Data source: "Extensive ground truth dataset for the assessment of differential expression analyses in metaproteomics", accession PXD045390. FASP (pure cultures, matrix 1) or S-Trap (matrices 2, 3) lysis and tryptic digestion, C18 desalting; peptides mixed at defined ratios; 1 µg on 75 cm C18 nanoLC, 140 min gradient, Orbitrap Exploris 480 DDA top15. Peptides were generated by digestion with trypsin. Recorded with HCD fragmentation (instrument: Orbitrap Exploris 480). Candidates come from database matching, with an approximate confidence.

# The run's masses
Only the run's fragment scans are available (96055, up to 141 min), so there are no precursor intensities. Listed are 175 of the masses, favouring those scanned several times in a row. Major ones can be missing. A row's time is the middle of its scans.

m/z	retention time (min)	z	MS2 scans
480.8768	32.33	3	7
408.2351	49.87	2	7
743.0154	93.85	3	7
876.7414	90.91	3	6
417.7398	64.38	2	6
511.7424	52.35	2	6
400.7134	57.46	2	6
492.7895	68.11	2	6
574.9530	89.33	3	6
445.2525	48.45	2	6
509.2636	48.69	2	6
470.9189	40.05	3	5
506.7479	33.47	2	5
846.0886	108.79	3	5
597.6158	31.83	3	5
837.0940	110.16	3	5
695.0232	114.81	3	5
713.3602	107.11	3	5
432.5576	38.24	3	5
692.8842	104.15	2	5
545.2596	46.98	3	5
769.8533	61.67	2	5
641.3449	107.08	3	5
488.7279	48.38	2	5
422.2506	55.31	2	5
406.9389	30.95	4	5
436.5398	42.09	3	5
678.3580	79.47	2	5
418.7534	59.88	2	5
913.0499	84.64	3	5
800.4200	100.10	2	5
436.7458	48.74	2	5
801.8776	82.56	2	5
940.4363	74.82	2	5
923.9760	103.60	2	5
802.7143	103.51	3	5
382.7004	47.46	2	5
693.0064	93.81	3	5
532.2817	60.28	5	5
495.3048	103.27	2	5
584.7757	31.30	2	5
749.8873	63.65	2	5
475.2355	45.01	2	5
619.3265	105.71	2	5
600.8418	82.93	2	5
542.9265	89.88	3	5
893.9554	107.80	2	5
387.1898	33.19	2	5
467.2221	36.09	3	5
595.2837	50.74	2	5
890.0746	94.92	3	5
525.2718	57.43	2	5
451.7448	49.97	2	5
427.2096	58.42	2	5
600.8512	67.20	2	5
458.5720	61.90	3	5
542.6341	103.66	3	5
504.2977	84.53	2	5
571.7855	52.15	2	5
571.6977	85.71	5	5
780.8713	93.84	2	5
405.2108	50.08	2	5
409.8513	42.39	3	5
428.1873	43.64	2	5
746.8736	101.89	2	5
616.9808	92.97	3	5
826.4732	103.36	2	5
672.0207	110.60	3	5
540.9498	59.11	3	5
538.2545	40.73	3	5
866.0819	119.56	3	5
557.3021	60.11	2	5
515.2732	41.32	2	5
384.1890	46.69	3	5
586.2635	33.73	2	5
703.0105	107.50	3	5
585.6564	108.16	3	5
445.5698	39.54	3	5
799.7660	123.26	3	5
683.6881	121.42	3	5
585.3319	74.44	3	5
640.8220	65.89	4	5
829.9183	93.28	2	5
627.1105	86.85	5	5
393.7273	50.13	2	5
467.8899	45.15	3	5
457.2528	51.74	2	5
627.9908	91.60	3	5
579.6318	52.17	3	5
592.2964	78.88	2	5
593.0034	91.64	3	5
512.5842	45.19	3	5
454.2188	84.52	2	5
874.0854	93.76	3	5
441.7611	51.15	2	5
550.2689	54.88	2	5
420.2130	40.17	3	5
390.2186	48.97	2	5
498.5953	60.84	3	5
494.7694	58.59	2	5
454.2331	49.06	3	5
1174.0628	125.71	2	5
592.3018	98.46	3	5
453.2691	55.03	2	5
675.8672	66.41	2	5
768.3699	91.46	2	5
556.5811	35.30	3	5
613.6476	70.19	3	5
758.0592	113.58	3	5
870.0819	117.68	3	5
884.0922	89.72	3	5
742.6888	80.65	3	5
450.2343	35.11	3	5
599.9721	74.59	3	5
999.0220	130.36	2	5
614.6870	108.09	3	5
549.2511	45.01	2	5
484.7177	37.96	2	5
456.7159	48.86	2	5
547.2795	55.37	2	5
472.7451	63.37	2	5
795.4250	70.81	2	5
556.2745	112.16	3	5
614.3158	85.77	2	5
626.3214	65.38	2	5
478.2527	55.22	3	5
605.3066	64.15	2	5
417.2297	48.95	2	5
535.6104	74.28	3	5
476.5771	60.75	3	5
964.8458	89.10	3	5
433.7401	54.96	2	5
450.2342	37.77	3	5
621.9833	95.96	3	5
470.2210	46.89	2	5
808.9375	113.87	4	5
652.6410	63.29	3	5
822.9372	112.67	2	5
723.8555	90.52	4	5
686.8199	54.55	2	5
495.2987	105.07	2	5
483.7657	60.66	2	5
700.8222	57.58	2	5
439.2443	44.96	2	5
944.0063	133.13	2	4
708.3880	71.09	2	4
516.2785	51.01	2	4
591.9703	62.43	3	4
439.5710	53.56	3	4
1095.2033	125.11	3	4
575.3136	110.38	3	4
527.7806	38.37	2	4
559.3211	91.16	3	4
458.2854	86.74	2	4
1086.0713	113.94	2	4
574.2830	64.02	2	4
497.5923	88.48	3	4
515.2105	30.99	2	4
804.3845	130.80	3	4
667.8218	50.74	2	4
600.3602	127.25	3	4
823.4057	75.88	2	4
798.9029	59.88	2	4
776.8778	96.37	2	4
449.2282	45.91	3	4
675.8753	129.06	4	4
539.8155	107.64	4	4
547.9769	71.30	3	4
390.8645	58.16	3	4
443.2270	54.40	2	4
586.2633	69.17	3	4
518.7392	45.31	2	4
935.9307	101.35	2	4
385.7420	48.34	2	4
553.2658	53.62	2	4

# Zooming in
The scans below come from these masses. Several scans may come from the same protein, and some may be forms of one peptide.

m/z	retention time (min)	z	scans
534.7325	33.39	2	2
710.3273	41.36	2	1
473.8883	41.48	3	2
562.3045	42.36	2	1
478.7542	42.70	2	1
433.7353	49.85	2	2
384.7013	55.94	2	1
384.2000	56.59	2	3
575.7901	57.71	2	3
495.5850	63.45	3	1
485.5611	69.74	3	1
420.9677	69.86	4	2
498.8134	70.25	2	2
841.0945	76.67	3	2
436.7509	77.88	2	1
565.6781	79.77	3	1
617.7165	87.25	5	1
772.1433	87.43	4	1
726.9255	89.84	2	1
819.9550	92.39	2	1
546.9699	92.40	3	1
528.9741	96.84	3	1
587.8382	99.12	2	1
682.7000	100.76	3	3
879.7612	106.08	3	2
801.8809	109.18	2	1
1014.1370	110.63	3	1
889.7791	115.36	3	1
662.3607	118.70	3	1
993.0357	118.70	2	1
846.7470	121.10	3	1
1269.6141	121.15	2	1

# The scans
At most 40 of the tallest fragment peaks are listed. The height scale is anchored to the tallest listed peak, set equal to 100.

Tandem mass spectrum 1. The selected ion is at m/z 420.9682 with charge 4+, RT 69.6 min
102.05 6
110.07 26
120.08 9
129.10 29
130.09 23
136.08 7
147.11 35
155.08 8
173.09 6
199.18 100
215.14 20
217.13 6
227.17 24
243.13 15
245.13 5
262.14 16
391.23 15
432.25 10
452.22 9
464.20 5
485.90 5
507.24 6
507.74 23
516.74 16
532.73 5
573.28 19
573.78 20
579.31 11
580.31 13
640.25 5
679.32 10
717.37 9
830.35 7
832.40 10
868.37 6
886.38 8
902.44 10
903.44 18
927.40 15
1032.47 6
Peak annotations: 199.18 = a2, 147.11 = y1, 129.10 = y1-H2O, 110.07 = Imm-H, 227.17 = b2, 130.09 = y1-NH3, 391.23 = y3, 679.32 = y11++, 120.08 = Imm-F, 155.08 = PG internal, 217.13 = PF-CO internal, 102.05 = Imm-E, 245.13 = PF internal
What it could be:
1. LLPGWRDEADHPFK [fairly high]
From: Electron transfer flavoprotein-ubiquinone oxidoreductase (RL1457, Q1MJA8, Rhizobium johnstonii)

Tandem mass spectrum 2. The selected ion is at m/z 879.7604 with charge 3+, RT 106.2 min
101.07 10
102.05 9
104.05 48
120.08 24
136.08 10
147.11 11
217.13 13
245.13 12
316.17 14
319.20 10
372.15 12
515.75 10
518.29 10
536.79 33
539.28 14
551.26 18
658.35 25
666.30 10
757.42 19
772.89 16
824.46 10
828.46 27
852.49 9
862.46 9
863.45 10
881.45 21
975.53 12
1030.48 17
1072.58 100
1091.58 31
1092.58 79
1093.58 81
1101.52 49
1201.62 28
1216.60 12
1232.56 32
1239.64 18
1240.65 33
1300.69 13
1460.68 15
Peak annotations: none made
What it could be: no reliable match

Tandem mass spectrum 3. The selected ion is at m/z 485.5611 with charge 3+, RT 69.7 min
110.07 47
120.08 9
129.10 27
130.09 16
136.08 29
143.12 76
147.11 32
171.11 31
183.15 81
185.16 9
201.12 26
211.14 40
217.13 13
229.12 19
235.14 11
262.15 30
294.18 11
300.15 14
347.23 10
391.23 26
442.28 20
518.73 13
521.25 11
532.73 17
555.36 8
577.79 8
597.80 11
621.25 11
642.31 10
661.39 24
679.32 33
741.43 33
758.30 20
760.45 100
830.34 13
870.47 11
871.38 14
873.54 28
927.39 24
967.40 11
Relative to scan 1, this peptide measures about 226.18 Da lighter. Shared peaks include scan 1's y1, y3 and y11++.
Peak annotations: 110.07 = Imm-H, 679.32 = y11++, 147.11 = y1, 129.10 = y1-H2O, 391.23 = y3, 927.39 = b8, 532.73 = b9++, 130.09 = y1-NH3, 294.18 = y2, 120.08 = Imm-F
What it could be:
1. PGWRDEADHPFK [fairly high]
From: Electron transfer flavoprotein-ubiquinone oxidoreductase (RL1457, Q1MJA8, Rhizobium johnstonii)

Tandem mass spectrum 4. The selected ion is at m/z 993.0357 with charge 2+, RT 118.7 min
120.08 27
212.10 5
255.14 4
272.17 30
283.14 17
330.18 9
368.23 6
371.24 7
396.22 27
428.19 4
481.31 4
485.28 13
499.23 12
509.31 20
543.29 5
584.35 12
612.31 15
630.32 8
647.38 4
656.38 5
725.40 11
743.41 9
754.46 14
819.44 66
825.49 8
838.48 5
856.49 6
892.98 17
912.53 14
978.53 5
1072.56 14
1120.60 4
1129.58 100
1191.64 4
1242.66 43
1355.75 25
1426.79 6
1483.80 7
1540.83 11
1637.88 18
Peak annotations: 1129.58 = y11, 819.44 = y17++, 1242.66 = y12, 272.17 = y2, 120.08 = Imm-F, 396.22 = PGGAL internal, 1355.75 = y13, 509.31 = PGGALI internal, 1637.88 = y17, 283.14 = PGGA internal, 892.98 = y18++, 612.31 = b7-H2O, 1072.56 = y10, 912.53 = y9, 754.46 = y7, 485.28 = y4, 584.35 = y5, 725.40 = b8-H2O, 1540.83 = y16, 743.41 = b8, 330.18 = b3-H2O, 630.32 = b7, 825.49 = y8, 1483.80 = y15, 371.24 = y3, 856.49 = b9, 1426.79 = y14, 838.48 = b9-H2O, 212.10 = PGG internal, 255.14 = y2-NH3
What it could be:
1. LSFPGGALIGC[Carbamidomethyl]SAGLVNVPR [high]
From: Electron transfer flavoprotein-ubiquinone oxidoreductase (RL1457, Q1MJA8, Rhizobium johnstonii)
Probably co-isolated: GMPVTNFISEEKLNEVAAATMVGGATLTK (3+, m/z 993.85): 647.38 = y7, 978.53 = y10, 1120.60 = y12, 1191.64 = y13

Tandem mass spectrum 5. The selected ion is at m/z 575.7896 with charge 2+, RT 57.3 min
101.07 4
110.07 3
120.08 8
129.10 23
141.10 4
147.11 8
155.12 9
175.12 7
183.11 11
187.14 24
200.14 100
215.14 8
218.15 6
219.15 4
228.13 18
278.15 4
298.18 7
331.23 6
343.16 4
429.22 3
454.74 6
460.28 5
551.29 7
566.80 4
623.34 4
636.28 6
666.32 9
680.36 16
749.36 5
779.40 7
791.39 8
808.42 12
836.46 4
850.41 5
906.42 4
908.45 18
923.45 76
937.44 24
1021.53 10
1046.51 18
Peak annotations: 200.14 = a2, 923.45 = y8, 129.10 = y1-H2O, 228.13 = b2, 680.36 = y6, 808.42 = y7, 147.11 = y1, 791.39 = y7-NH3, 218.15 = y2, 331.23 = y3, 460.28 = y4, 343.16 = b3, 101.07 = Imm-Q, 623.34 = y5, 906.42 = y8-NH3
What it could be:
1. NIDQGYELAK [high]
From: Solute-binding component of ABC transporter (qatX2, Q1MLZ8, Rhizobium johnstonii)
Probably co-isolated: TLSTISNEMR (2+, m/z 576.29): 175.12 = y1, 215.14 = b2, 636.28 = y5, 749.36 = y6, 850.41 = y7, 937.44 = y8

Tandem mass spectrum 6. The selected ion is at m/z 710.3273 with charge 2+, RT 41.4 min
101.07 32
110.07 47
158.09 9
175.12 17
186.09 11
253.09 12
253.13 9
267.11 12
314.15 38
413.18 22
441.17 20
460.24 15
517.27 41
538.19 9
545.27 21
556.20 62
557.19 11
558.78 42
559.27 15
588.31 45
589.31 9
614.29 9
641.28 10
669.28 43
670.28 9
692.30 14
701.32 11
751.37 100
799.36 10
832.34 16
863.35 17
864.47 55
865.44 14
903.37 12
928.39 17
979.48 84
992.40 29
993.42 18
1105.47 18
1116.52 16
Peak annotations: 751.37 = y7, 979.48 = y9, 556.20 = b5, 864.47 = y8, 110.07 = Imm-H, 588.31 = y6, 669.28 = b6, 558.78 = y10++, 517.27 = y5, 413.18 = a4, 441.17 = b4, 175.12 = y1, 832.34 = b7, 460.24 = y4, 253.09 = HD internal, 903.37 = b8, 701.32 = precursor-H2O++, 158.09 = y1-NH3, 538.19 = b5-H2O, 614.29 = y11-H2O++
What it could be:
1. SSEHDIYAGPSTR [high]
From: Electron transfer flavoprotein-ubiquinone oxidoreductase (RL1457, Q1MJA8, Rhizobium johnstonii)

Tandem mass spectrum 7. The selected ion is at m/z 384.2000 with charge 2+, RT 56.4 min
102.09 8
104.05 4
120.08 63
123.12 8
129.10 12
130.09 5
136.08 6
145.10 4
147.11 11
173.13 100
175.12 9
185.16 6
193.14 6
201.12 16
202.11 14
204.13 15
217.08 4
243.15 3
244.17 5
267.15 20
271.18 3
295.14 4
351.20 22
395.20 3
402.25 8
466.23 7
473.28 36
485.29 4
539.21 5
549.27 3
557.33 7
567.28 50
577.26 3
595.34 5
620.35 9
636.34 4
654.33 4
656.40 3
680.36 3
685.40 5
Peak annotations: 173.13 = a2, 120.08 = Imm-F, 567.28 = y5, 351.20 = y3, 201.12 = b2, 204.13 = y2, 129.10 = y1-H2O, 147.11 = y1, 466.23 = y4, 130.09 = y1-NH3, 217.08 = TD internal, 680.36 = y6, 549.27 = y5-H2O
What it could be:
1. SLTDFGK [high]
From: Solute-binding component of ABC transporter (qatX2, Q1MLZ8, Rhizobium johnstonii)

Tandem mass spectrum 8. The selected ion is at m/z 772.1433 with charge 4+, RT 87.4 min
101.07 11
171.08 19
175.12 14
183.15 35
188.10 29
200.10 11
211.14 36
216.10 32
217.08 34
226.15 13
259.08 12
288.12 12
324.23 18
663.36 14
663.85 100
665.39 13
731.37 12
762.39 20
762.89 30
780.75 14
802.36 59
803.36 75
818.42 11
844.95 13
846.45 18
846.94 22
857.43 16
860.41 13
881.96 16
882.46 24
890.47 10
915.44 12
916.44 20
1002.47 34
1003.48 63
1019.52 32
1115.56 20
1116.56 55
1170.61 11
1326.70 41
Peak annotations: 1003.48 = y9-NH3 M+1, 1326.70 = y24-NH3++, 1002.47 = y9-NH3, 217.08 = b2, 1019.52 = y9, 175.12 = y1, 780.75 = y21+++, 844.95 = y15++, 288.12 = b3, 731.37 = y13-NH3++, 101.07 = Imm-Q, 1170.61 = y21++, 890.47 = y24+++
What it could be:
1. TDAQSLEPASMHKPIAYPKPDGVLTFDR via the M+1 peak [fairly high]
From: Electron transfer flavoprotein-ubiquinone oxidoreductase (RL1457, Q1MJA8, Rhizobium johnstonii)

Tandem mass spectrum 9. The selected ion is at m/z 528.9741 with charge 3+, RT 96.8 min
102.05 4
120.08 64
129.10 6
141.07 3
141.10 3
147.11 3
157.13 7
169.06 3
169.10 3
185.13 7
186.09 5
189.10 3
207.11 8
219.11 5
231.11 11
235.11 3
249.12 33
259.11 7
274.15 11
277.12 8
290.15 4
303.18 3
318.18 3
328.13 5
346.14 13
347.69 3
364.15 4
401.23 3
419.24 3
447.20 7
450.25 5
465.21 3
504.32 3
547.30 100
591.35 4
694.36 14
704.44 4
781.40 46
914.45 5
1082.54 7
Peak annotations: 120.08 = Imm-F, 129.10 = y1-H2O, 186.09 = b2, 591.35 = y5, 704.44 = y6, 102.05 = Imm-E, 504.32 = y4, 147.11 = y1, 169.06 = b2-NH3, 318.18 = b6-H2O++
What it could be:
1. ANPKIEEVLSPIFK [medium]
From: Solute-binding component of ABC transporter (qatX2, Q1MLZ8, Rhizobium johnstonii), if the peptide is right
Probably co-isolated: EFSFPFRQ (2+, m/z 529.26): 277.12 = b2, 303.18 = y2, 364.15 = b3, 450.25 = y3, 547.30 = y4, 694.36 = y5, 781.40 = y6

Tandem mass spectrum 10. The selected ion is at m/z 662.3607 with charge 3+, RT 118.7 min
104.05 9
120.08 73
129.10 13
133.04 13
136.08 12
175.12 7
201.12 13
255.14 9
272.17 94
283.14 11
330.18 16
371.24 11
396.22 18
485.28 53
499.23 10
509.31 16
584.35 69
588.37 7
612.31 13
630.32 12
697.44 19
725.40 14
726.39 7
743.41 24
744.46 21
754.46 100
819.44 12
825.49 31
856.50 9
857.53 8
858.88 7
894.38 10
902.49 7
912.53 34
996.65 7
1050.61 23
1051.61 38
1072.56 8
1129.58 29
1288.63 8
The same neutral mass as scan 4, at another charge and at about the same time. The peaks in common include scan 4's y4, y5, y7, y8, y9, y10, y11 and y17++.
Peak annotations: 754.46 = y7, 272.17 = y2, 120.08 = Imm-F, 584.35 = y5, 485.28 = y4, 912.53 = y9, 825.49 = y8, 1129.58 = y11, 743.41 = b8, 697.44 = y6, 396.22 = PGGAL internal, 509.31 = PGGALI internal, 330.18 = b3-H2O, 725.40 = b8-H2O, 201.12 = b2, 133.04 = Imm-C(cam), 612.31 = b7-H2O, 630.32 = b7, 819.44 = y17++, 283.14 = PGGA internal, 371.24 = y3, 255.14 = y2-NH3, 856.50 = b9, 1072.56 = y10, 1288.63 = b14, 175.12 = y1
What it could be:
1. LSFPGGALIGC[Carbamidomethyl]SAGLVNVPR [high]
From: Electron transfer flavoprotein-ubiquinone oxidoreductase (RL1457, Q1MJA8, Rhizobium johnstonii)

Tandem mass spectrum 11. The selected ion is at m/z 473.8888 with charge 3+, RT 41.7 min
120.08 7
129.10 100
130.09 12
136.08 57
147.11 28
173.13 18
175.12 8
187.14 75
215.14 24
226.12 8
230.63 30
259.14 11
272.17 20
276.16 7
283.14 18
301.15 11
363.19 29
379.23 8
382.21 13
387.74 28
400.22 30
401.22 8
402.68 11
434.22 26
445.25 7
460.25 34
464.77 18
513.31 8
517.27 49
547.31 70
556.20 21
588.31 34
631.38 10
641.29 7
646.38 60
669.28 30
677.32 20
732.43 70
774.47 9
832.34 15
The same neutral mass as scan 6, in a different charge state and at about the same time. Shared peaks include that scan's b5, b6, b7, y1, y4, y5 and y6.
Peak annotations: 136.08 = Imm-Y, 517.27 = y5, 460.25 = y4, 588.31 = y6, 669.28 = b6, 230.63 = y4++, 363.19 = y3, 556.20 = b5, 832.34 = b7, 259.14 = y5++, 226.12 = AGP internal, 175.12 = y1, 641.29 = a6
What it could be:
1. SSEHDIYAGPSTR [high]
From: Electron transfer flavoprotein-ubiquinone oxidoreductase (RL1457, Q1MJA8, Rhizobium johnstonii)

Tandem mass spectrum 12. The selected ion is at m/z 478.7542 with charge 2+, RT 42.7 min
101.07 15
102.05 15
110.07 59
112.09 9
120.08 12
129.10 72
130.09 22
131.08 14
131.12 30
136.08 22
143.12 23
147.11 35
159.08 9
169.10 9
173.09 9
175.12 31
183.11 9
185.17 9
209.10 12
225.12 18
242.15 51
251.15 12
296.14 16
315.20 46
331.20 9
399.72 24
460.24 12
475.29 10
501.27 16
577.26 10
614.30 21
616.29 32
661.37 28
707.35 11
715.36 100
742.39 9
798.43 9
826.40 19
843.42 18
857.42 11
Peak annotations: 715.36 = y7, 129.10 = y1-H2O, 242.15 = b2, 315.20 = y3, 147.11 = y1, 616.29 = y6, 130.09 = y1-NH3, 826.40 = y8-NH3, 225.12 = b2-NH3, 843.42 = y8, 501.27 = y5, 101.07 = Imm-Q, 102.05 = Imm-E
What it could be:
1. IQVDGEPAK [high]
From: Solute-binding component of ABC transporter (qatX2, Q1MLZ8, Rhizobium johnstonii)

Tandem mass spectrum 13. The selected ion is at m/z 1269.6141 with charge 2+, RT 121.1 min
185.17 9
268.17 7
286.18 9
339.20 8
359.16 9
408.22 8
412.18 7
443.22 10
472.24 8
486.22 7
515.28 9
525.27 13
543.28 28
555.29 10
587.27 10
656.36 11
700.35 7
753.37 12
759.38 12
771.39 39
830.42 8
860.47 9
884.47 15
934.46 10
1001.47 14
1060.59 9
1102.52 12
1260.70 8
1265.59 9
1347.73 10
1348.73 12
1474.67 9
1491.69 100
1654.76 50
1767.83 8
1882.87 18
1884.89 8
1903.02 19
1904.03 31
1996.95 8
Peak annotations: 1491.69 = y13, 1654.76 = y14, 771.39 = b8, 543.28 = b6, 1882.87 = y16, 884.47 = b9, 525.27 = b6-H2O, 759.38 = y6, 1102.52 = y10, 753.37 = b8-H2O, 656.36 = b7, 555.29 = y4, 1474.67 = y13-NH3, 359.16 = TAGE internal, 286.18 = b3, 515.28 = a6, 1265.59 = y11, 339.20 = b4-H2O, 408.22 = y3, 1767.83 = y15, 830.42 = y7, 268.17 = b3-H2O
What it could be:
1. AITAGEIDIYPEYTGNAGFFFNK [high]
From: Solute-binding component of ABC transporter (qatX2, Q1MLZ8, Rhizobium johnstonii)

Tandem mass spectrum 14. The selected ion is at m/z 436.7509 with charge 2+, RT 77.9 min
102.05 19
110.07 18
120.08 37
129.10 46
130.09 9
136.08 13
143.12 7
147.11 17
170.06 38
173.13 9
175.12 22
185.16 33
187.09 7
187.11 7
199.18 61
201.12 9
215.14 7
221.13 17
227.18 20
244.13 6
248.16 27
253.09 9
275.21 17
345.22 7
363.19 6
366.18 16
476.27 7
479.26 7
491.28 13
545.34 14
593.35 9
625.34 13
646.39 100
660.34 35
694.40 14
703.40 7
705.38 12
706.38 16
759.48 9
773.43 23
Peak annotations: none made
What it could be: no peptide assigned

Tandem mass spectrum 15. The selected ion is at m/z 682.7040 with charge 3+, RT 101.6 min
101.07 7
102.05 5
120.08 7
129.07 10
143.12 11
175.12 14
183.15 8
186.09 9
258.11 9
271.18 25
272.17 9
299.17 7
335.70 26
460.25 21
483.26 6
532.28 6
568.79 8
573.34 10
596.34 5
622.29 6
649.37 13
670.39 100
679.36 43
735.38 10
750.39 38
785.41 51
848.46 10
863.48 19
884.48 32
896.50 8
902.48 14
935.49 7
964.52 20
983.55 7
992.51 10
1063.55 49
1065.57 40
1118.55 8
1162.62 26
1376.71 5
Peak annotations: 670.39 = y6, 785.41 = y7, 1063.55 = b12, 884.48 = y8, 335.70 = y6++, 1162.62 = b13, 460.25 = y4, 175.12 = y1, 129.07 = b2, 573.34 = y5, 848.46 = b9, 992.51 = b11, 735.38 = b8, 258.11 = b3, 983.55 = y9, 101.07 = a2, 935.49 = b10, 532.28 = b12++, 622.29 = b7, 102.05 = Imm-E, 1376.71 = b15
What it could be:
1. GAEVGAHILSGAVVDPIGIDR [high]
From: Electron transfer flavoprotein-ubiquinone oxidoreductase (RL1457, Q1MJA8, Rhizobium johnstonii)
Probably co-isolated: AGGITTLAPYFPR (2+, m/z 682.37): 186.09 = b3, 299.17 = b4, 679.36 = y5, 750.39 = y6, 863.48 = y7, 964.52 = y8, 1065.57 = y9

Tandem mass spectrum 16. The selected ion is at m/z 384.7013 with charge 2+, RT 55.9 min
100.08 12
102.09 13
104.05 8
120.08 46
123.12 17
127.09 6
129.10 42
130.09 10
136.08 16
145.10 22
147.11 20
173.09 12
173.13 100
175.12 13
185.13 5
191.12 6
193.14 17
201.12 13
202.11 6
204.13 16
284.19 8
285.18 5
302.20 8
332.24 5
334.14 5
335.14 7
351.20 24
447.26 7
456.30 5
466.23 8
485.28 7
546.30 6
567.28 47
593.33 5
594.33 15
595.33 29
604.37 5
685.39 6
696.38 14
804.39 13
Peak annotations: 173.13 = a2, 567.28 = y5, 120.08 = Imm-F, 129.10 = y1-H2O, 351.20 = y3, 147.11 = y1, 204.13 = y2, 201.12 = b2, 130.09 = y1-NH3, 466.23 = y4
What it could be:
1. SLTDFGK via the M+1 peak [high]
From: Solute-binding component of ABC transporter (qatX2, Q1MLZ8, Rhizobium johnstonii)

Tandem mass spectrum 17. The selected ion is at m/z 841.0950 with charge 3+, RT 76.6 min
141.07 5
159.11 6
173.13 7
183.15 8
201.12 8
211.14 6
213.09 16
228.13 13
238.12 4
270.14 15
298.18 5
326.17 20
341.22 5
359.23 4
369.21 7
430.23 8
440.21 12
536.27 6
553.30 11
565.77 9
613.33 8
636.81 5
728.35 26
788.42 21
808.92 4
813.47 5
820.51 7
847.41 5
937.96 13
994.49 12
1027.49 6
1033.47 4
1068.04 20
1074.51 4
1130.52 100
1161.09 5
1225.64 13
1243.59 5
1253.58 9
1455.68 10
Peak annotations: 1068.04 = y18++, 270.14 = b3-H2O, 937.96 = y16++, 994.49 = y17++, 440.21 = DQPV internal, 201.12 = b2, 173.13 = a2, 369.21 = b4-H2O, 820.51 = y7, 1161.09 = y20++, 341.22 = LQV internal, 1074.51 = b19++
What it could be:
1. LSSVFLSNTNHEEDQPVHLQVK [fairly high]
From: Electron transfer flavoprotein-ubiquinone oxidoreductase (RL1457, Q1MJA8, Rhizobium johnstonii)

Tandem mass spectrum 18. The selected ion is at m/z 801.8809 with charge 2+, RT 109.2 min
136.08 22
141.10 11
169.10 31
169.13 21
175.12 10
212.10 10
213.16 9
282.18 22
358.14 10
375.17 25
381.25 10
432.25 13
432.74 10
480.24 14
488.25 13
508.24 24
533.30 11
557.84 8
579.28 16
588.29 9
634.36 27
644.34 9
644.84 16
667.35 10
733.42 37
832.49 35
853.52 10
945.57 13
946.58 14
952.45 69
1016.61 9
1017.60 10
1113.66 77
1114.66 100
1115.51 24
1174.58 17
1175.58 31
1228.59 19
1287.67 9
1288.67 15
Peak annotations: 952.45 = y7, 375.17 = b3, 1115.51 = y8, 136.08 = Imm-Y, 1228.59 = y9, 488.25 = b4, 358.14 = b3-NH3, 175.12 = y1, 212.10 = b2
What it could be:
1. NPYLYPFEEFQR [high]
From: Electron transfer flavoprotein-ubiquinone oxidoreductase (RL1457, Q1MJA8, Rhizobium johnstonii)

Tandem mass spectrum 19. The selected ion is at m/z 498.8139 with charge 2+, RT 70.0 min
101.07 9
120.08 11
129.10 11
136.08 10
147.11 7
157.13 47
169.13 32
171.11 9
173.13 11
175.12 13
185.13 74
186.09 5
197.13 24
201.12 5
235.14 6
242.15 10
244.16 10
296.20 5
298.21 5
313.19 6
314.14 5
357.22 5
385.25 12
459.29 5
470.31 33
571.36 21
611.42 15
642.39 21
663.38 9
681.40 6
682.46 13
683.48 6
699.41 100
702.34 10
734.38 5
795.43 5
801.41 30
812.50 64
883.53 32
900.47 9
Peak annotations: 699.41 = y7, 185.13 = b2, 812.50 = y8, 157.13 = a2, 470.31 = y4, 169.13 = PV-CO internal, 883.53 = y9, 197.13 = PV internal, 571.36 = y5, 642.39 = y6, 175.12 = y1, 242.15 = ALG internal, 171.11 = LG internal, 313.19 = y6-NH3++, 681.40 = y7-H2O, 298.21 = b3, 296.20 = PVV internal
What it could be:
1. IALGATPVVR [high]
From: Solute-binding component of ABC transporter (qatX2, Q1MLZ8, Rhizobium johnstonii)

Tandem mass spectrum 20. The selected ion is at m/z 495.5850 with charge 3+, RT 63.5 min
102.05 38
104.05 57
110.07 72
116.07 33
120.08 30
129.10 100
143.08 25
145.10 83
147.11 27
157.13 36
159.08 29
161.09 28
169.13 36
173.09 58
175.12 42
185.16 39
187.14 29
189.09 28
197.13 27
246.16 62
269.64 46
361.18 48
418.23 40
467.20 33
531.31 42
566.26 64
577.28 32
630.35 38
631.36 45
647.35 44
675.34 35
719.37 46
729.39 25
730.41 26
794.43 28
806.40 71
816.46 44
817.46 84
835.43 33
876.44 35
Peak annotations: 129.10 = y1-H2O, 110.07 = Imm-H, 806.40 = y8, 566.26 = b6, 104.05 = Imm-M, 719.37 = y7, 531.31 = y5, 418.23 = y4, 102.05 = Imm-E, 467.20 = b5, 147.11 = y1
What it could be:
1. GSHNAVLSGMLAAEK [fairly high]
From: Electron transfer flavoprotein-ubiquinone oxidoreductase (RL1457, Q1MJA8, Rhizobium johnstonii)

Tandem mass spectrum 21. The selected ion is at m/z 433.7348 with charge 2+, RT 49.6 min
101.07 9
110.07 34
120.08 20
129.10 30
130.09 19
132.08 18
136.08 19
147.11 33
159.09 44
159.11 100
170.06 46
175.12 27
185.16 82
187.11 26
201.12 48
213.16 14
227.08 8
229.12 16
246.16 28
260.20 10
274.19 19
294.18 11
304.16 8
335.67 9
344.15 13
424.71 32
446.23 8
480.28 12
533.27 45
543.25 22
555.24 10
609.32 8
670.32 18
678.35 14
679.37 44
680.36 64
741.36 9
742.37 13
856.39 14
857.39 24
Peak annotations: 159.11 = a2, 680.36 = y6, 147.11 = y1, 129.10 = y1-H2O, 187.11 = b2, 136.08 = Imm-Y, 130.09 = y1-NH3, 480.28 = y4, 260.20 = y2, 609.32 = y5
What it could be:
1. SVAEGYLK [fairly high]
From: Solute-binding component of ABC transporter (qatX2, Q1MLZ8, Rhizobium johnstonii)
Probably co-isolated: LVDIDAHSAEAR (3+, m/z 432.89): 175.12 = y1, 213.16 = b2, 246.16 = y2, 446.23 = y4, 533.27 = y5, 670.32 = y6, 741.36 = y7, 856.39 = y8

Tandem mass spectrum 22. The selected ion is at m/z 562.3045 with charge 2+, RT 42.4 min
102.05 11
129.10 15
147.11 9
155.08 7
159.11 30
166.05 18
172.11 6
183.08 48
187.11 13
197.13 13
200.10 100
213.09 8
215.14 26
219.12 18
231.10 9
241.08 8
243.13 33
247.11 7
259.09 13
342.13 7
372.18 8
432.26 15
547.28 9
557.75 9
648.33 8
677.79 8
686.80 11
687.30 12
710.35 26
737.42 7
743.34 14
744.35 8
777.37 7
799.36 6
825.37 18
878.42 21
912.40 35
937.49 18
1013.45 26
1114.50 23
Relative to scan 21, the neutral mass is about 257.14 Da heavier. Shared peaks include scan 21's b2 and y1. Shifted by that mass: that scan's y4 to 737.42 (y6 here), y6 to 937.49 (y8 here).
Peak annotations: 159.11 = a2, 937.49 = y8, 129.10 = y1-H2O, 187.11 = b2, 102.05 = Imm-E, 147.11 = y1, 737.42 = y6
What it could be:
1. SVAEGYLKEK [fairly high]
From: Solute-binding component of ABC transporter (qatX2, Q1MLZ8, Rhizobium johnstonii)
Probably co-isolated: AQIEETTSDYDREK (3+, m/z 562.26): 200.10 = b2, 432.26 = y3, 547.28 = y4, 710.35 = y5, 825.37 = y6, 912.40 = y7, 1013.45 = y8, 1114.50 = y9

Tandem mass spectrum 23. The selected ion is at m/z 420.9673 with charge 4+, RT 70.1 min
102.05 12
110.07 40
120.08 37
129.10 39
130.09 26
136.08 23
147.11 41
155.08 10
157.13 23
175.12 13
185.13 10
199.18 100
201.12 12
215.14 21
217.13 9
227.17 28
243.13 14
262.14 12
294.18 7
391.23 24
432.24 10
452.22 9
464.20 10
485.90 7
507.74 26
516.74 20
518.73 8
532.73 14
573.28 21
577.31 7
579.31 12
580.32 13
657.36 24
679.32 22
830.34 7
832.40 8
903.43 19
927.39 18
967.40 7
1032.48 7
The same precursor as scan 1 and at about the same time. Shared peaks include that scan's b2, y1, y3 and y11++.
Peak annotations: 199.18 = a2, 147.11 = y1, 110.07 = Imm-H, 129.10 = y1-H2O, 120.08 = Imm-F, 227.17 = b2, 130.09 = y1-NH3, 391.23 = y3, 679.32 = y11++, 102.05 = Imm-E, 155.08 = PG internal, 294.18 = y2
What it could be:
1. LLPGWRDEADHPFK [fairly high]
From: Electron transfer flavoprotein-ubiquinone oxidoreductase (RL1457, Q1MJA8, Rhizobium johnstonii)

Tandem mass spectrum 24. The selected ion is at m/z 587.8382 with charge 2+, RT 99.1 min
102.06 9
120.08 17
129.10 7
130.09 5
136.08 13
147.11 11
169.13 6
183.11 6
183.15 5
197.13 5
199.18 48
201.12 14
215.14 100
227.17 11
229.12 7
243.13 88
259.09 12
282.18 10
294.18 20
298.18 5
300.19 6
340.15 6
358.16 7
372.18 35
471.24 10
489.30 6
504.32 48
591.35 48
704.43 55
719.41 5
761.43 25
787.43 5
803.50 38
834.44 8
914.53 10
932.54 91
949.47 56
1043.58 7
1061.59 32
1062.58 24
Peak annotations: 215.14 = a2, 932.54 = y8, 243.13 = b2, 704.43 = y6, 591.35 = y5, 504.32 = y4, 803.50 = y7, 372.18 = b3, 1061.59 = y9, 294.18 = y2, 120.08 = Imm-F, 201.12 = LS internal, 259.09 = EE internal, 147.11 = y1, 282.18 = VLS-H2O internal, 471.24 = b4, 914.53 = y8-H2O, 102.06 = Imm-E, 129.10 = y1-H2O, 1043.58 = y9-H2O, 229.12 = EV internal, 358.16 = EEV internal, 300.19 = VLS internal, 340.15 = EEV-H2O internal, 183.11 = LS-H2O internal, 130.09 = y1-NH3, 298.18 = LSP internal
What it could be:
1. IEEVLSPIFK [high]
From: Solute-binding component of ABC transporter (qatX2, Q1MLZ8, Rhizobium johnstonii)
Probably co-isolated: LIDDMVASALK (2+, m/z 588.32): 227.17 = b2, 489.30 = y5, 719.41 = y7, 834.44 = y8, 949.47 = y9

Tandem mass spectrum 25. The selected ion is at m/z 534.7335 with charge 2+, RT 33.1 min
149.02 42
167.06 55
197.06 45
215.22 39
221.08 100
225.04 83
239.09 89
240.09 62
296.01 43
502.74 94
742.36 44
Peak annotations: 502.74 = precursor-CH4SO++, 240.09 = b3
What it could be:
1. [Gln->pyro-Glu]-QGAM[Oxidation]GMVYGR [very low]
2. [Gln->pyro-Glu]-QGAMGM[Oxidation]VYGR [very low]
From: Aldolase (pRL120762, Q1M355, Rhizobium johnstonii), if the peptide is right

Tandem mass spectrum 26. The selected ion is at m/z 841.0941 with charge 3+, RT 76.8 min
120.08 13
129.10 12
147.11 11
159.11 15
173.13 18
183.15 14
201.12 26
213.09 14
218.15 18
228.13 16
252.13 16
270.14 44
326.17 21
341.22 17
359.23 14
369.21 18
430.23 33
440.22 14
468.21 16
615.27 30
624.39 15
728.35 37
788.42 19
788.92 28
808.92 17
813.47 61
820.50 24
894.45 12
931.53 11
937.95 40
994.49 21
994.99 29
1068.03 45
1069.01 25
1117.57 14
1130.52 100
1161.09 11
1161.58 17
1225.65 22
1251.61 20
Same precursor as scan 17 and at about the same time. Recurring here: that scan's b2, y7, y16++, y17++, y18++ and y20++.
Peak annotations: 1068.03 = y18++, 270.14 = b3-H2O, 937.95 = y16++, 994.99 = y17++ M+1, 201.12 = b2, 820.50 = y7, 994.49 = y17++, 173.13 = a2, 369.21 = b4-H2O, 341.22 = LQV internal, 624.39 = y5, 1117.57 = y19++, 440.22 = DQPV internal, 120.08 = Imm-F, 894.45 = y15++, 129.10 = y1-H2O, 147.11 = y1, 931.53 = y8-NH3, 1161.09 = y20++
What it could be:
1. LSSVFLSNTNHEEDQPVHLQVK [fairly high]
From: Electron transfer flavoprotein-ubiquinone oxidoreductase (RL1457, Q1MJA8, Rhizobium johnstonii)

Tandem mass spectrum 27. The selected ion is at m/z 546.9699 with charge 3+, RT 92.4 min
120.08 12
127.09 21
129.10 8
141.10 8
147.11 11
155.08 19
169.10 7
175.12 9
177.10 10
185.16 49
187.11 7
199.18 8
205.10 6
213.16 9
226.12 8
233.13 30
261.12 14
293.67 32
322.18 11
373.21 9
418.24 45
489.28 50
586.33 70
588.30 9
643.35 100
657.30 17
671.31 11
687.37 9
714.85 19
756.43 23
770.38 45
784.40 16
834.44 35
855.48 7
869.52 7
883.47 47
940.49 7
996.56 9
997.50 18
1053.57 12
Peak annotations: 643.35 = y7, 586.33 = y6, 489.28 = y5, 883.47 = b8, 418.24 = y4, 770.38 = b7, 293.67 = y6++, 756.43 = y8, 127.09 = GP-CO internal, 155.08 = GP internal, 657.30 = b6, 1053.57 = b10, 120.08 = Imm-F, 322.18 = y7++, 175.12 = y1, 996.56 = b9, 226.12 = GPA internal, 187.11 = b2, 869.52 = y9, 169.10 = b2-H2O, 855.48 = a8
What it could be:
1. VSADHFLLLGPAGSVR [high]
From: Electron transfer flavoprotein-ubiquinone oxidoreductase (RL1457, Q1MJA8, Rhizobium johnstonii)

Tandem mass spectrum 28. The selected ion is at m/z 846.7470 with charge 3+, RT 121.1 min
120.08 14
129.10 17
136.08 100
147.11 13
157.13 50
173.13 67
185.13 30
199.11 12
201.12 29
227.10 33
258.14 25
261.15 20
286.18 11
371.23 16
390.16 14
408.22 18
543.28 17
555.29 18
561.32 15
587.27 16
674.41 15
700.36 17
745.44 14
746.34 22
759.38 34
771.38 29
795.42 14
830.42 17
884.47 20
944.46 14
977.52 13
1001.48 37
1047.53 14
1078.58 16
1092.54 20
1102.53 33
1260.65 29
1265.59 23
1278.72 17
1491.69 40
Same neutral mass as scan 13, in a different charge state and at about the same time. Recurring here: scan 13's b9, y3, y4, y6, y7, y10, y11 and y13.
Peak annotations: 136.08 = Imm-Y, 157.13 = a2, 1491.69 = y13, 1001.48 = y9, 759.38 = y6, 227.10 = PE internal, 1102.53 = y10, 185.13 = b2, 771.38 = b8, 1265.59 = y11, 746.34 = y13++, 261.15 = y2, 884.47 = b9, 408.22 = y3, 555.29 = y4, 830.42 = y7, 543.28 = b6, 129.10 = y1-H2O, 1047.53 = b10, 390.16 = YPE internal, 944.46 = y8, 120.08 = Imm-F, 147.11 = y1, 199.11 = PE-CO internal, 286.18 = b3
What it could be:
1. AITAGEIDIYPEYTGNAGFFFNK [high]
From: Solute-binding component of ABC transporter (qatX2, Q1MLZ8, Rhizobium johnstonii)
Probably co-isolated: TVGIIPVHLYGQPADMTAIMAIAR (3+, m/z 846.79): 201.12 = b2, 258.14 = b3, 561.32 = y5, 745.44 = y7, 977.52 = y9, 1260.65 = y12, 1278.72 = b12

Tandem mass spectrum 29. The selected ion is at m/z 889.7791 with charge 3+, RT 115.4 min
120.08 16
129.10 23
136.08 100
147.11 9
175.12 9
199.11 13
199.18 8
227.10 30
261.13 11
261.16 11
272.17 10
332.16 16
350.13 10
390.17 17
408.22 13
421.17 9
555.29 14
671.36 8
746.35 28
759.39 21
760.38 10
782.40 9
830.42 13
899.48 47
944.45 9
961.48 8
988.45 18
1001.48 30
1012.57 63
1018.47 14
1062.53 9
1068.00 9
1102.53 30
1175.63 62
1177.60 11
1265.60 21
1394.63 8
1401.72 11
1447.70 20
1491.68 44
Peak annotations: 136.08 = Imm-Y, 1012.57 = b10, 1175.63 = b11, 899.48 = b9, 1491.68 = y13, 227.10 = PE internal, 1001.48 = y9, 1102.53 = y10, 746.35 = y13++, 129.10 = y1-H2O, 759.39 = y6, 1265.60 = y11, 390.17 = YPE internal, 120.08 = Imm-F, 555.29 = y4, 199.11 = PE-CO internal, 830.42 = y7, 408.22 = y3, 261.16 = y2, 1401.72 = b13, 261.13 = YP internal, 944.45 = y8, 147.11 = y1, 1394.63 = y12, 671.36 = b7
What it could be:
1. KAITAGEIDIYPEYTGNAGFFFNK via the M+1 peak [high]
From: Solute-binding component of ABC transporter (qatX2, Q1MLZ8, Rhizobium johnstonii)

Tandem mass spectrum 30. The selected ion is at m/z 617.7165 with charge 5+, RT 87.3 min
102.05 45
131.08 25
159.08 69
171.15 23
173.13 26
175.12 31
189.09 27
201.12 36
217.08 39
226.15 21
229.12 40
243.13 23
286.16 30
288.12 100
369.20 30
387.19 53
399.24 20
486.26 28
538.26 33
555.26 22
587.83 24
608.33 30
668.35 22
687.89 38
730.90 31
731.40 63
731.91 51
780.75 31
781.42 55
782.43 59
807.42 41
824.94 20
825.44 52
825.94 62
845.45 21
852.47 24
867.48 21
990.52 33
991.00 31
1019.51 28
Peak annotations: 288.12 = b3, 102.05 = Imm-E, 217.08 = b2, 538.26 = y4, 780.75 = y21+++, 175.12 = y1, 1019.51 = y9, 189.09 = a2
What it could be:
1. TDAQSLEPASMHKPIAYPKPDGVLTFDR [fairly high]
From: Electron transfer flavoprotein-ubiquinone oxidoreductase (RL1457, Q1MJA8, Rhizobium johnstonii)
Probably co-isolated: TGEVVGDGTSTSTVLAHAILADGHR (4+, m/z 616.81): 159.08 = b2, 369.20 = y3, 387.19 = b4, 486.26 = b5, 555.26 = y5, 852.47 = y8

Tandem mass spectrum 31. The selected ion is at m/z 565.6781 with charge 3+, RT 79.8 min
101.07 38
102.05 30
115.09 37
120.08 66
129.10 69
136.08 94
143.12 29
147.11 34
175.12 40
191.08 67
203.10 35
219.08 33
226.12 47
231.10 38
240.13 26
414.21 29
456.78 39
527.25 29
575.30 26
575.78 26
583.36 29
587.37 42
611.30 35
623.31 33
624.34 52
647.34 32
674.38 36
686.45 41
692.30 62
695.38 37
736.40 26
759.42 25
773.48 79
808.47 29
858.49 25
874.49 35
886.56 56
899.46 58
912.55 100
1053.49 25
Peak annotations: 773.48 = y7, 129.10 = y1-H2O, 886.56 = y8, 587.37 = y5, 686.45 = y6, 101.07 = Imm-Q, 147.11 = y1, 102.05 = Imm-E, 808.47 = b7, 583.36 = b5
What it could be:
1. LKQVNPQLSVVVLEK via the M+1 peak [fairly high]
2. LKQVNPELSVVVLEK [very low]
Probably co-isolated: RGAEPLAQSLVALDEK (3+, m/z 566.31): 414.21 = b4, 575.30 = y5, 624.34 = b6, 695.38 = b7, 874.49 = y8

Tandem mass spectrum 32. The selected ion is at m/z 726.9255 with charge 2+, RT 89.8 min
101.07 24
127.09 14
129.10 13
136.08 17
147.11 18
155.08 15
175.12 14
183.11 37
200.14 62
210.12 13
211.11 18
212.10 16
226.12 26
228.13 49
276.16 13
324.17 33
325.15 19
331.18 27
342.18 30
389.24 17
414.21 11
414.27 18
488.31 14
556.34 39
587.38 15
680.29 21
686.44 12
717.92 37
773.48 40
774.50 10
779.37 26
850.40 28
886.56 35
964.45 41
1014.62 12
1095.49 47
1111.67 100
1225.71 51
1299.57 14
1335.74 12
Peak annotations: 1111.67 = y10, 200.14 = a2, 1225.71 = y11, 228.13 = b2, 773.48 = y7, 556.34 = y10++, 717.92 = precursor-H2O++, 886.56 = y8, 324.17 = b3-H2O, 342.18 = b3, 226.12 = PQ internal, 101.07 = a1, 325.15 = b3-NH3, 211.11 = b2-NH3, 147.11 = y1, 389.24 = y3, 587.38 = y5, 488.31 = y4, 276.16 = y2, 129.10 = y1-H2O, 210.12 = b2-H2O, 686.44 = y6, 1014.62 = y9
What it could be:
1. QVNPQLSVVVLEK [high]
From: Electron transfer flavoprotein-ubiquinone oxidoreductase (RL1457, Q1MJA8, Rhizobium johnstonii)
Probably co-isolated: GPGFMNAVEFNDR (2+, m/z 727.33): 155.08 = b2, 175.12 = y1, 212.10 = b3, 779.37 = y6, 850.40 = y7, 964.45 = y8, 1095.49 = y9, 1299.57 = y11

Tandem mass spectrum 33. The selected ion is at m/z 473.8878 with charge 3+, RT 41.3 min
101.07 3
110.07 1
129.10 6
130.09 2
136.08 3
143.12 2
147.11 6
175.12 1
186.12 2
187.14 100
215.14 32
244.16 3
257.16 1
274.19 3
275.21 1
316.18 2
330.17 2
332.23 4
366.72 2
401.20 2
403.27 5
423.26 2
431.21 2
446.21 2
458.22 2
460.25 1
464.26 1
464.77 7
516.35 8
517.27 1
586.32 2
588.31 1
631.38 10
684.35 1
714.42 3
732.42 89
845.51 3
The same neutral mass as scan 6, at another charge and at about the same time. The peaks in common include that scan's y1, y4, y5 and y6.
Peak annotations: 136.08 = Imm-Y, 110.07 = Imm-H, 175.12 = y1, 588.31 = y6, 517.27 = y5, 460.25 = y4
What it could be:
1. SSEHDIYAGPSTR [fairly high]
From: Electron transfer flavoprotein-ubiquinone oxidoreductase (RL1457, Q1MJA8, Rhizobium johnstonii)
Probably co-isolated: TLTDLAGKK (2+, m/z 473.78): 147.11 = y1, 215.14 = b2, 275.21 = y2, 316.18 = b3, 332.23 = y3, 403.27 = y4, 431.21 = b4, 516.35 = y5, 631.38 = y6, 732.42 = y7, 845.51 = y8

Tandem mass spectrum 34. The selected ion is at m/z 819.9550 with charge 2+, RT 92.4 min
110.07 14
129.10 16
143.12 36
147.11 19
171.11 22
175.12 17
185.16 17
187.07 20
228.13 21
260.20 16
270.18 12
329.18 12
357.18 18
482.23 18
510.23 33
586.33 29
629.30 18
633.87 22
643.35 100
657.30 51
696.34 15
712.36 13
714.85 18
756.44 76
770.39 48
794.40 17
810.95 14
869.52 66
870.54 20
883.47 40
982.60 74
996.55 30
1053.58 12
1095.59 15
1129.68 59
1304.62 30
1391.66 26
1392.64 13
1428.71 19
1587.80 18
Same neutral mass as scan 27, at another charge and at about the same time. The peaks in common include that scan's b8, b9, b10, y1, y6, y7, y8 and y9.
Peak annotations: 643.35 = y7, 756.44 = y8, 982.60 = y10, 869.52 = y9, 1129.68 = y11, 657.30 = b6, 770.39 = b7, 883.47 = b8, 143.12 = LG-CO internal, 510.23 = b5, 996.55 = b9, 586.33 = y6, 633.87 = y12++, 171.11 = LG internal, 187.07 = AD internal, 482.23 = a5, 629.30 = a6, 175.12 = y1, 810.95 = precursor-H2O++, 110.07 = Imm-H, 1053.58 = b10
What it could be:
1. VSADHFLLLGPAGSVR [high]
From: Electron transfer flavoprotein-ubiquinone oxidoreductase (RL1457, Q1MJA8, Rhizobium johnstonii)

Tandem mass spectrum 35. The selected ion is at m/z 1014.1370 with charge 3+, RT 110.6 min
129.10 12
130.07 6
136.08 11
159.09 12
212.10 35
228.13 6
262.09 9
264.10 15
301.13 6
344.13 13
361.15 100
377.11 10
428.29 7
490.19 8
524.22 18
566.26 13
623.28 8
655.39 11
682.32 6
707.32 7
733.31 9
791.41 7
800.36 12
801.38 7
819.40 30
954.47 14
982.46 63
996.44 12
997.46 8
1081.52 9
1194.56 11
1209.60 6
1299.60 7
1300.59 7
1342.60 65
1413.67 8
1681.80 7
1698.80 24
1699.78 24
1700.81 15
Peak annotations: 361.15 = y3, 1342.60 = y13, 212.10 = PN internal, 1698.80 = b14, 524.22 = y4, 264.10 = y2, 566.26 = PPQGGE internal, 344.13 = y3-NH3, 800.36 = b13++, 159.09 = Imm-W, 136.08 = Imm-Y, 377.11 = b3, 733.31 = b6, 262.09 = b2, 1413.67 = b12, 623.28 = y5, 490.19 = b4, 1300.59 = b11 M+1, 1299.60 = b11, 707.32 = b12++, 228.13 = NI internal, 301.13 = NW internal
What it could be:
1. TC[Carbamidomethyl]DIKDPNQNINWVPPQGGEGPVYPNM [fairly high]
From: Electron transfer flavoprotein-ubiquinone oxidoreductase (RL1457, Q1MJA8, Rhizobium johnstonii)

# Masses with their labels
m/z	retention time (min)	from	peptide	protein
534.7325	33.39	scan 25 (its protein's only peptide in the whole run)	[Gln->pyro-Glu]-QGAM[Oxidation]GMVYGR (only a guess)	Aldolase (Q1M355), if the peptide is right (rests on one peptide)
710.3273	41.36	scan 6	SSEHDIYAGPSTR	Electron transfer flavoprotein-ubiquinone oxidoreductase (Q1MJA8)
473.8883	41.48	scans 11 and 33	SSEHDIYAGPSTR	Electron transfer flavoprotein-ubiquinone oxidoreductase (Q1MJA8)
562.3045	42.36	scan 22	SVAEGYLKEK	qatX2
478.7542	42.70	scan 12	IQVDGEPAK	qatX2
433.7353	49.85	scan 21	SVAEGYLK	qatX2
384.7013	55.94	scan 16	SLTDFGK via the M+1 peak	qatX2
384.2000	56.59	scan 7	SLTDFGK	qatX2
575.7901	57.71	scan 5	NIDQGYELAK	qatX2
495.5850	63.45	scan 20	GSHNAVLSGMLAAEK	Electron transfer flavoprotein-ubiquinone oxidoreductase (Q1MJA8)
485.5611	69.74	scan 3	PGWRDEADHPFK	Electron transfer flavoprotein-ubiquinone oxidoreductase (Q1MJA8)
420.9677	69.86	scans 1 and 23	LLPGWRDEADHPFK	Electron transfer flavoprotein-ubiquinone oxidoreductase (Q1MJA8)
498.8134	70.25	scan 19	IALGATPVVR	qatX2
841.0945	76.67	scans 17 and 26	LSSVFLSNTNHEEDQPVHLQVK	Electron transfer flavoprotein-ubiquinone oxidoreductase (Q1MJA8)
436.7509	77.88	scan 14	no label	-
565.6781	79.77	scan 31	LKQVNPQLSVVVLEK via the M+1 peak	-
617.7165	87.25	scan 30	TDAQSLEPASMHKPIAYPKPDGVLTFDR	Electron transfer flavoprotein-ubiquinone oxidoreductase (Q1MJA8)
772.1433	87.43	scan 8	TDAQSLEPASMHKPIAYPKPDGVLTFDR via the M+1 peak	Electron transfer flavoprotein-ubiquinone oxidoreductase (Q1MJA8)
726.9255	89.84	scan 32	QVNPQLSVVVLEK	Electron transfer flavoprotein-ubiquinone oxidoreductase (Q1MJA8)
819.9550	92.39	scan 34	VSADHFLLLGPAGSVR	Electron transfer flavoprotein-ubiquinone oxidoreductase (Q1MJA8)
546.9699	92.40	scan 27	VSADHFLLLGPAGSVR	Electron transfer flavoprotein-ubiquinone oxidoreductase (Q1MJA8)
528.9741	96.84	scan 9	ANPKIEEVLSPIFK (uncertain)	qatX2, if the peptide is right
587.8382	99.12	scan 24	IEEVLSPIFK	qatX2
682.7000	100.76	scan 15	GAEVGAHILSGAVVDPIGIDR	Electron transfer flavoprotein-ubiquinone oxidoreductase (Q1MJA8)
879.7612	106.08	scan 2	no label	-
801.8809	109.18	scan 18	NPYLYPFEEFQR	Electron transfer flavoprotein-ubiquinone oxidoreductase (Q1MJA8)
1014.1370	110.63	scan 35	TC[Carbamidomethyl]DIKDPNQNINWVPPQGGEGPVYPNM	Electron transfer flavoprotein-ubiquinone oxidoreductase (Q1MJA8)
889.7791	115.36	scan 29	KAITAGEIDIYPEYTGNAGFFFNK via the M+1 peak	qatX2
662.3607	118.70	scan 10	LSFPGGALIGC[Carbamidomethyl]SAGLVNVPR	Electron transfer flavoprotein-ubiquinone oxidoreductase (Q1MJA8)
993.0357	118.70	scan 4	LSFPGGALIGC[Carbamidomethyl]SAGLVNVPR	Electron transfer flavoprotein-ubiquinone oxidoreductase (Q1MJA8)
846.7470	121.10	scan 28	AITAGEIDIYPEYTGNAGFFFNK	qatX2
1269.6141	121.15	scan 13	AITAGEIDIYPEYTGNAGFFFNK	qatX2

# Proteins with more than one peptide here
- Scans 1, 3, 4, 6, 8, 10, 11, 15, 17, 18, 20, 23, 26, 27, 30, 32, 33, 34 and 35: 12 peptides of Electron transfer flavoprotein-ubiquinone oxidoreductase (RL1457, Q1MJA8, Rhizobium johnstonii). These scans cover residues 35-82, 85-100, 273-284, 319-338, 341-355, 430-479, 486-498 and 528-554 of its 554 residues.
- Scans 5, 7, 12, 13, 16, 19, 21, 22, 24, 28 and 29: 9 peptides of Solute-binding component of ABC transporter (qatX2, Q1MLZ8, Rhizobium johnstonii). These scans cover residues 56-89, 97-106, 143-149, 257-266 and 280-298 of its 302 residues. Scan 9 may belong here too.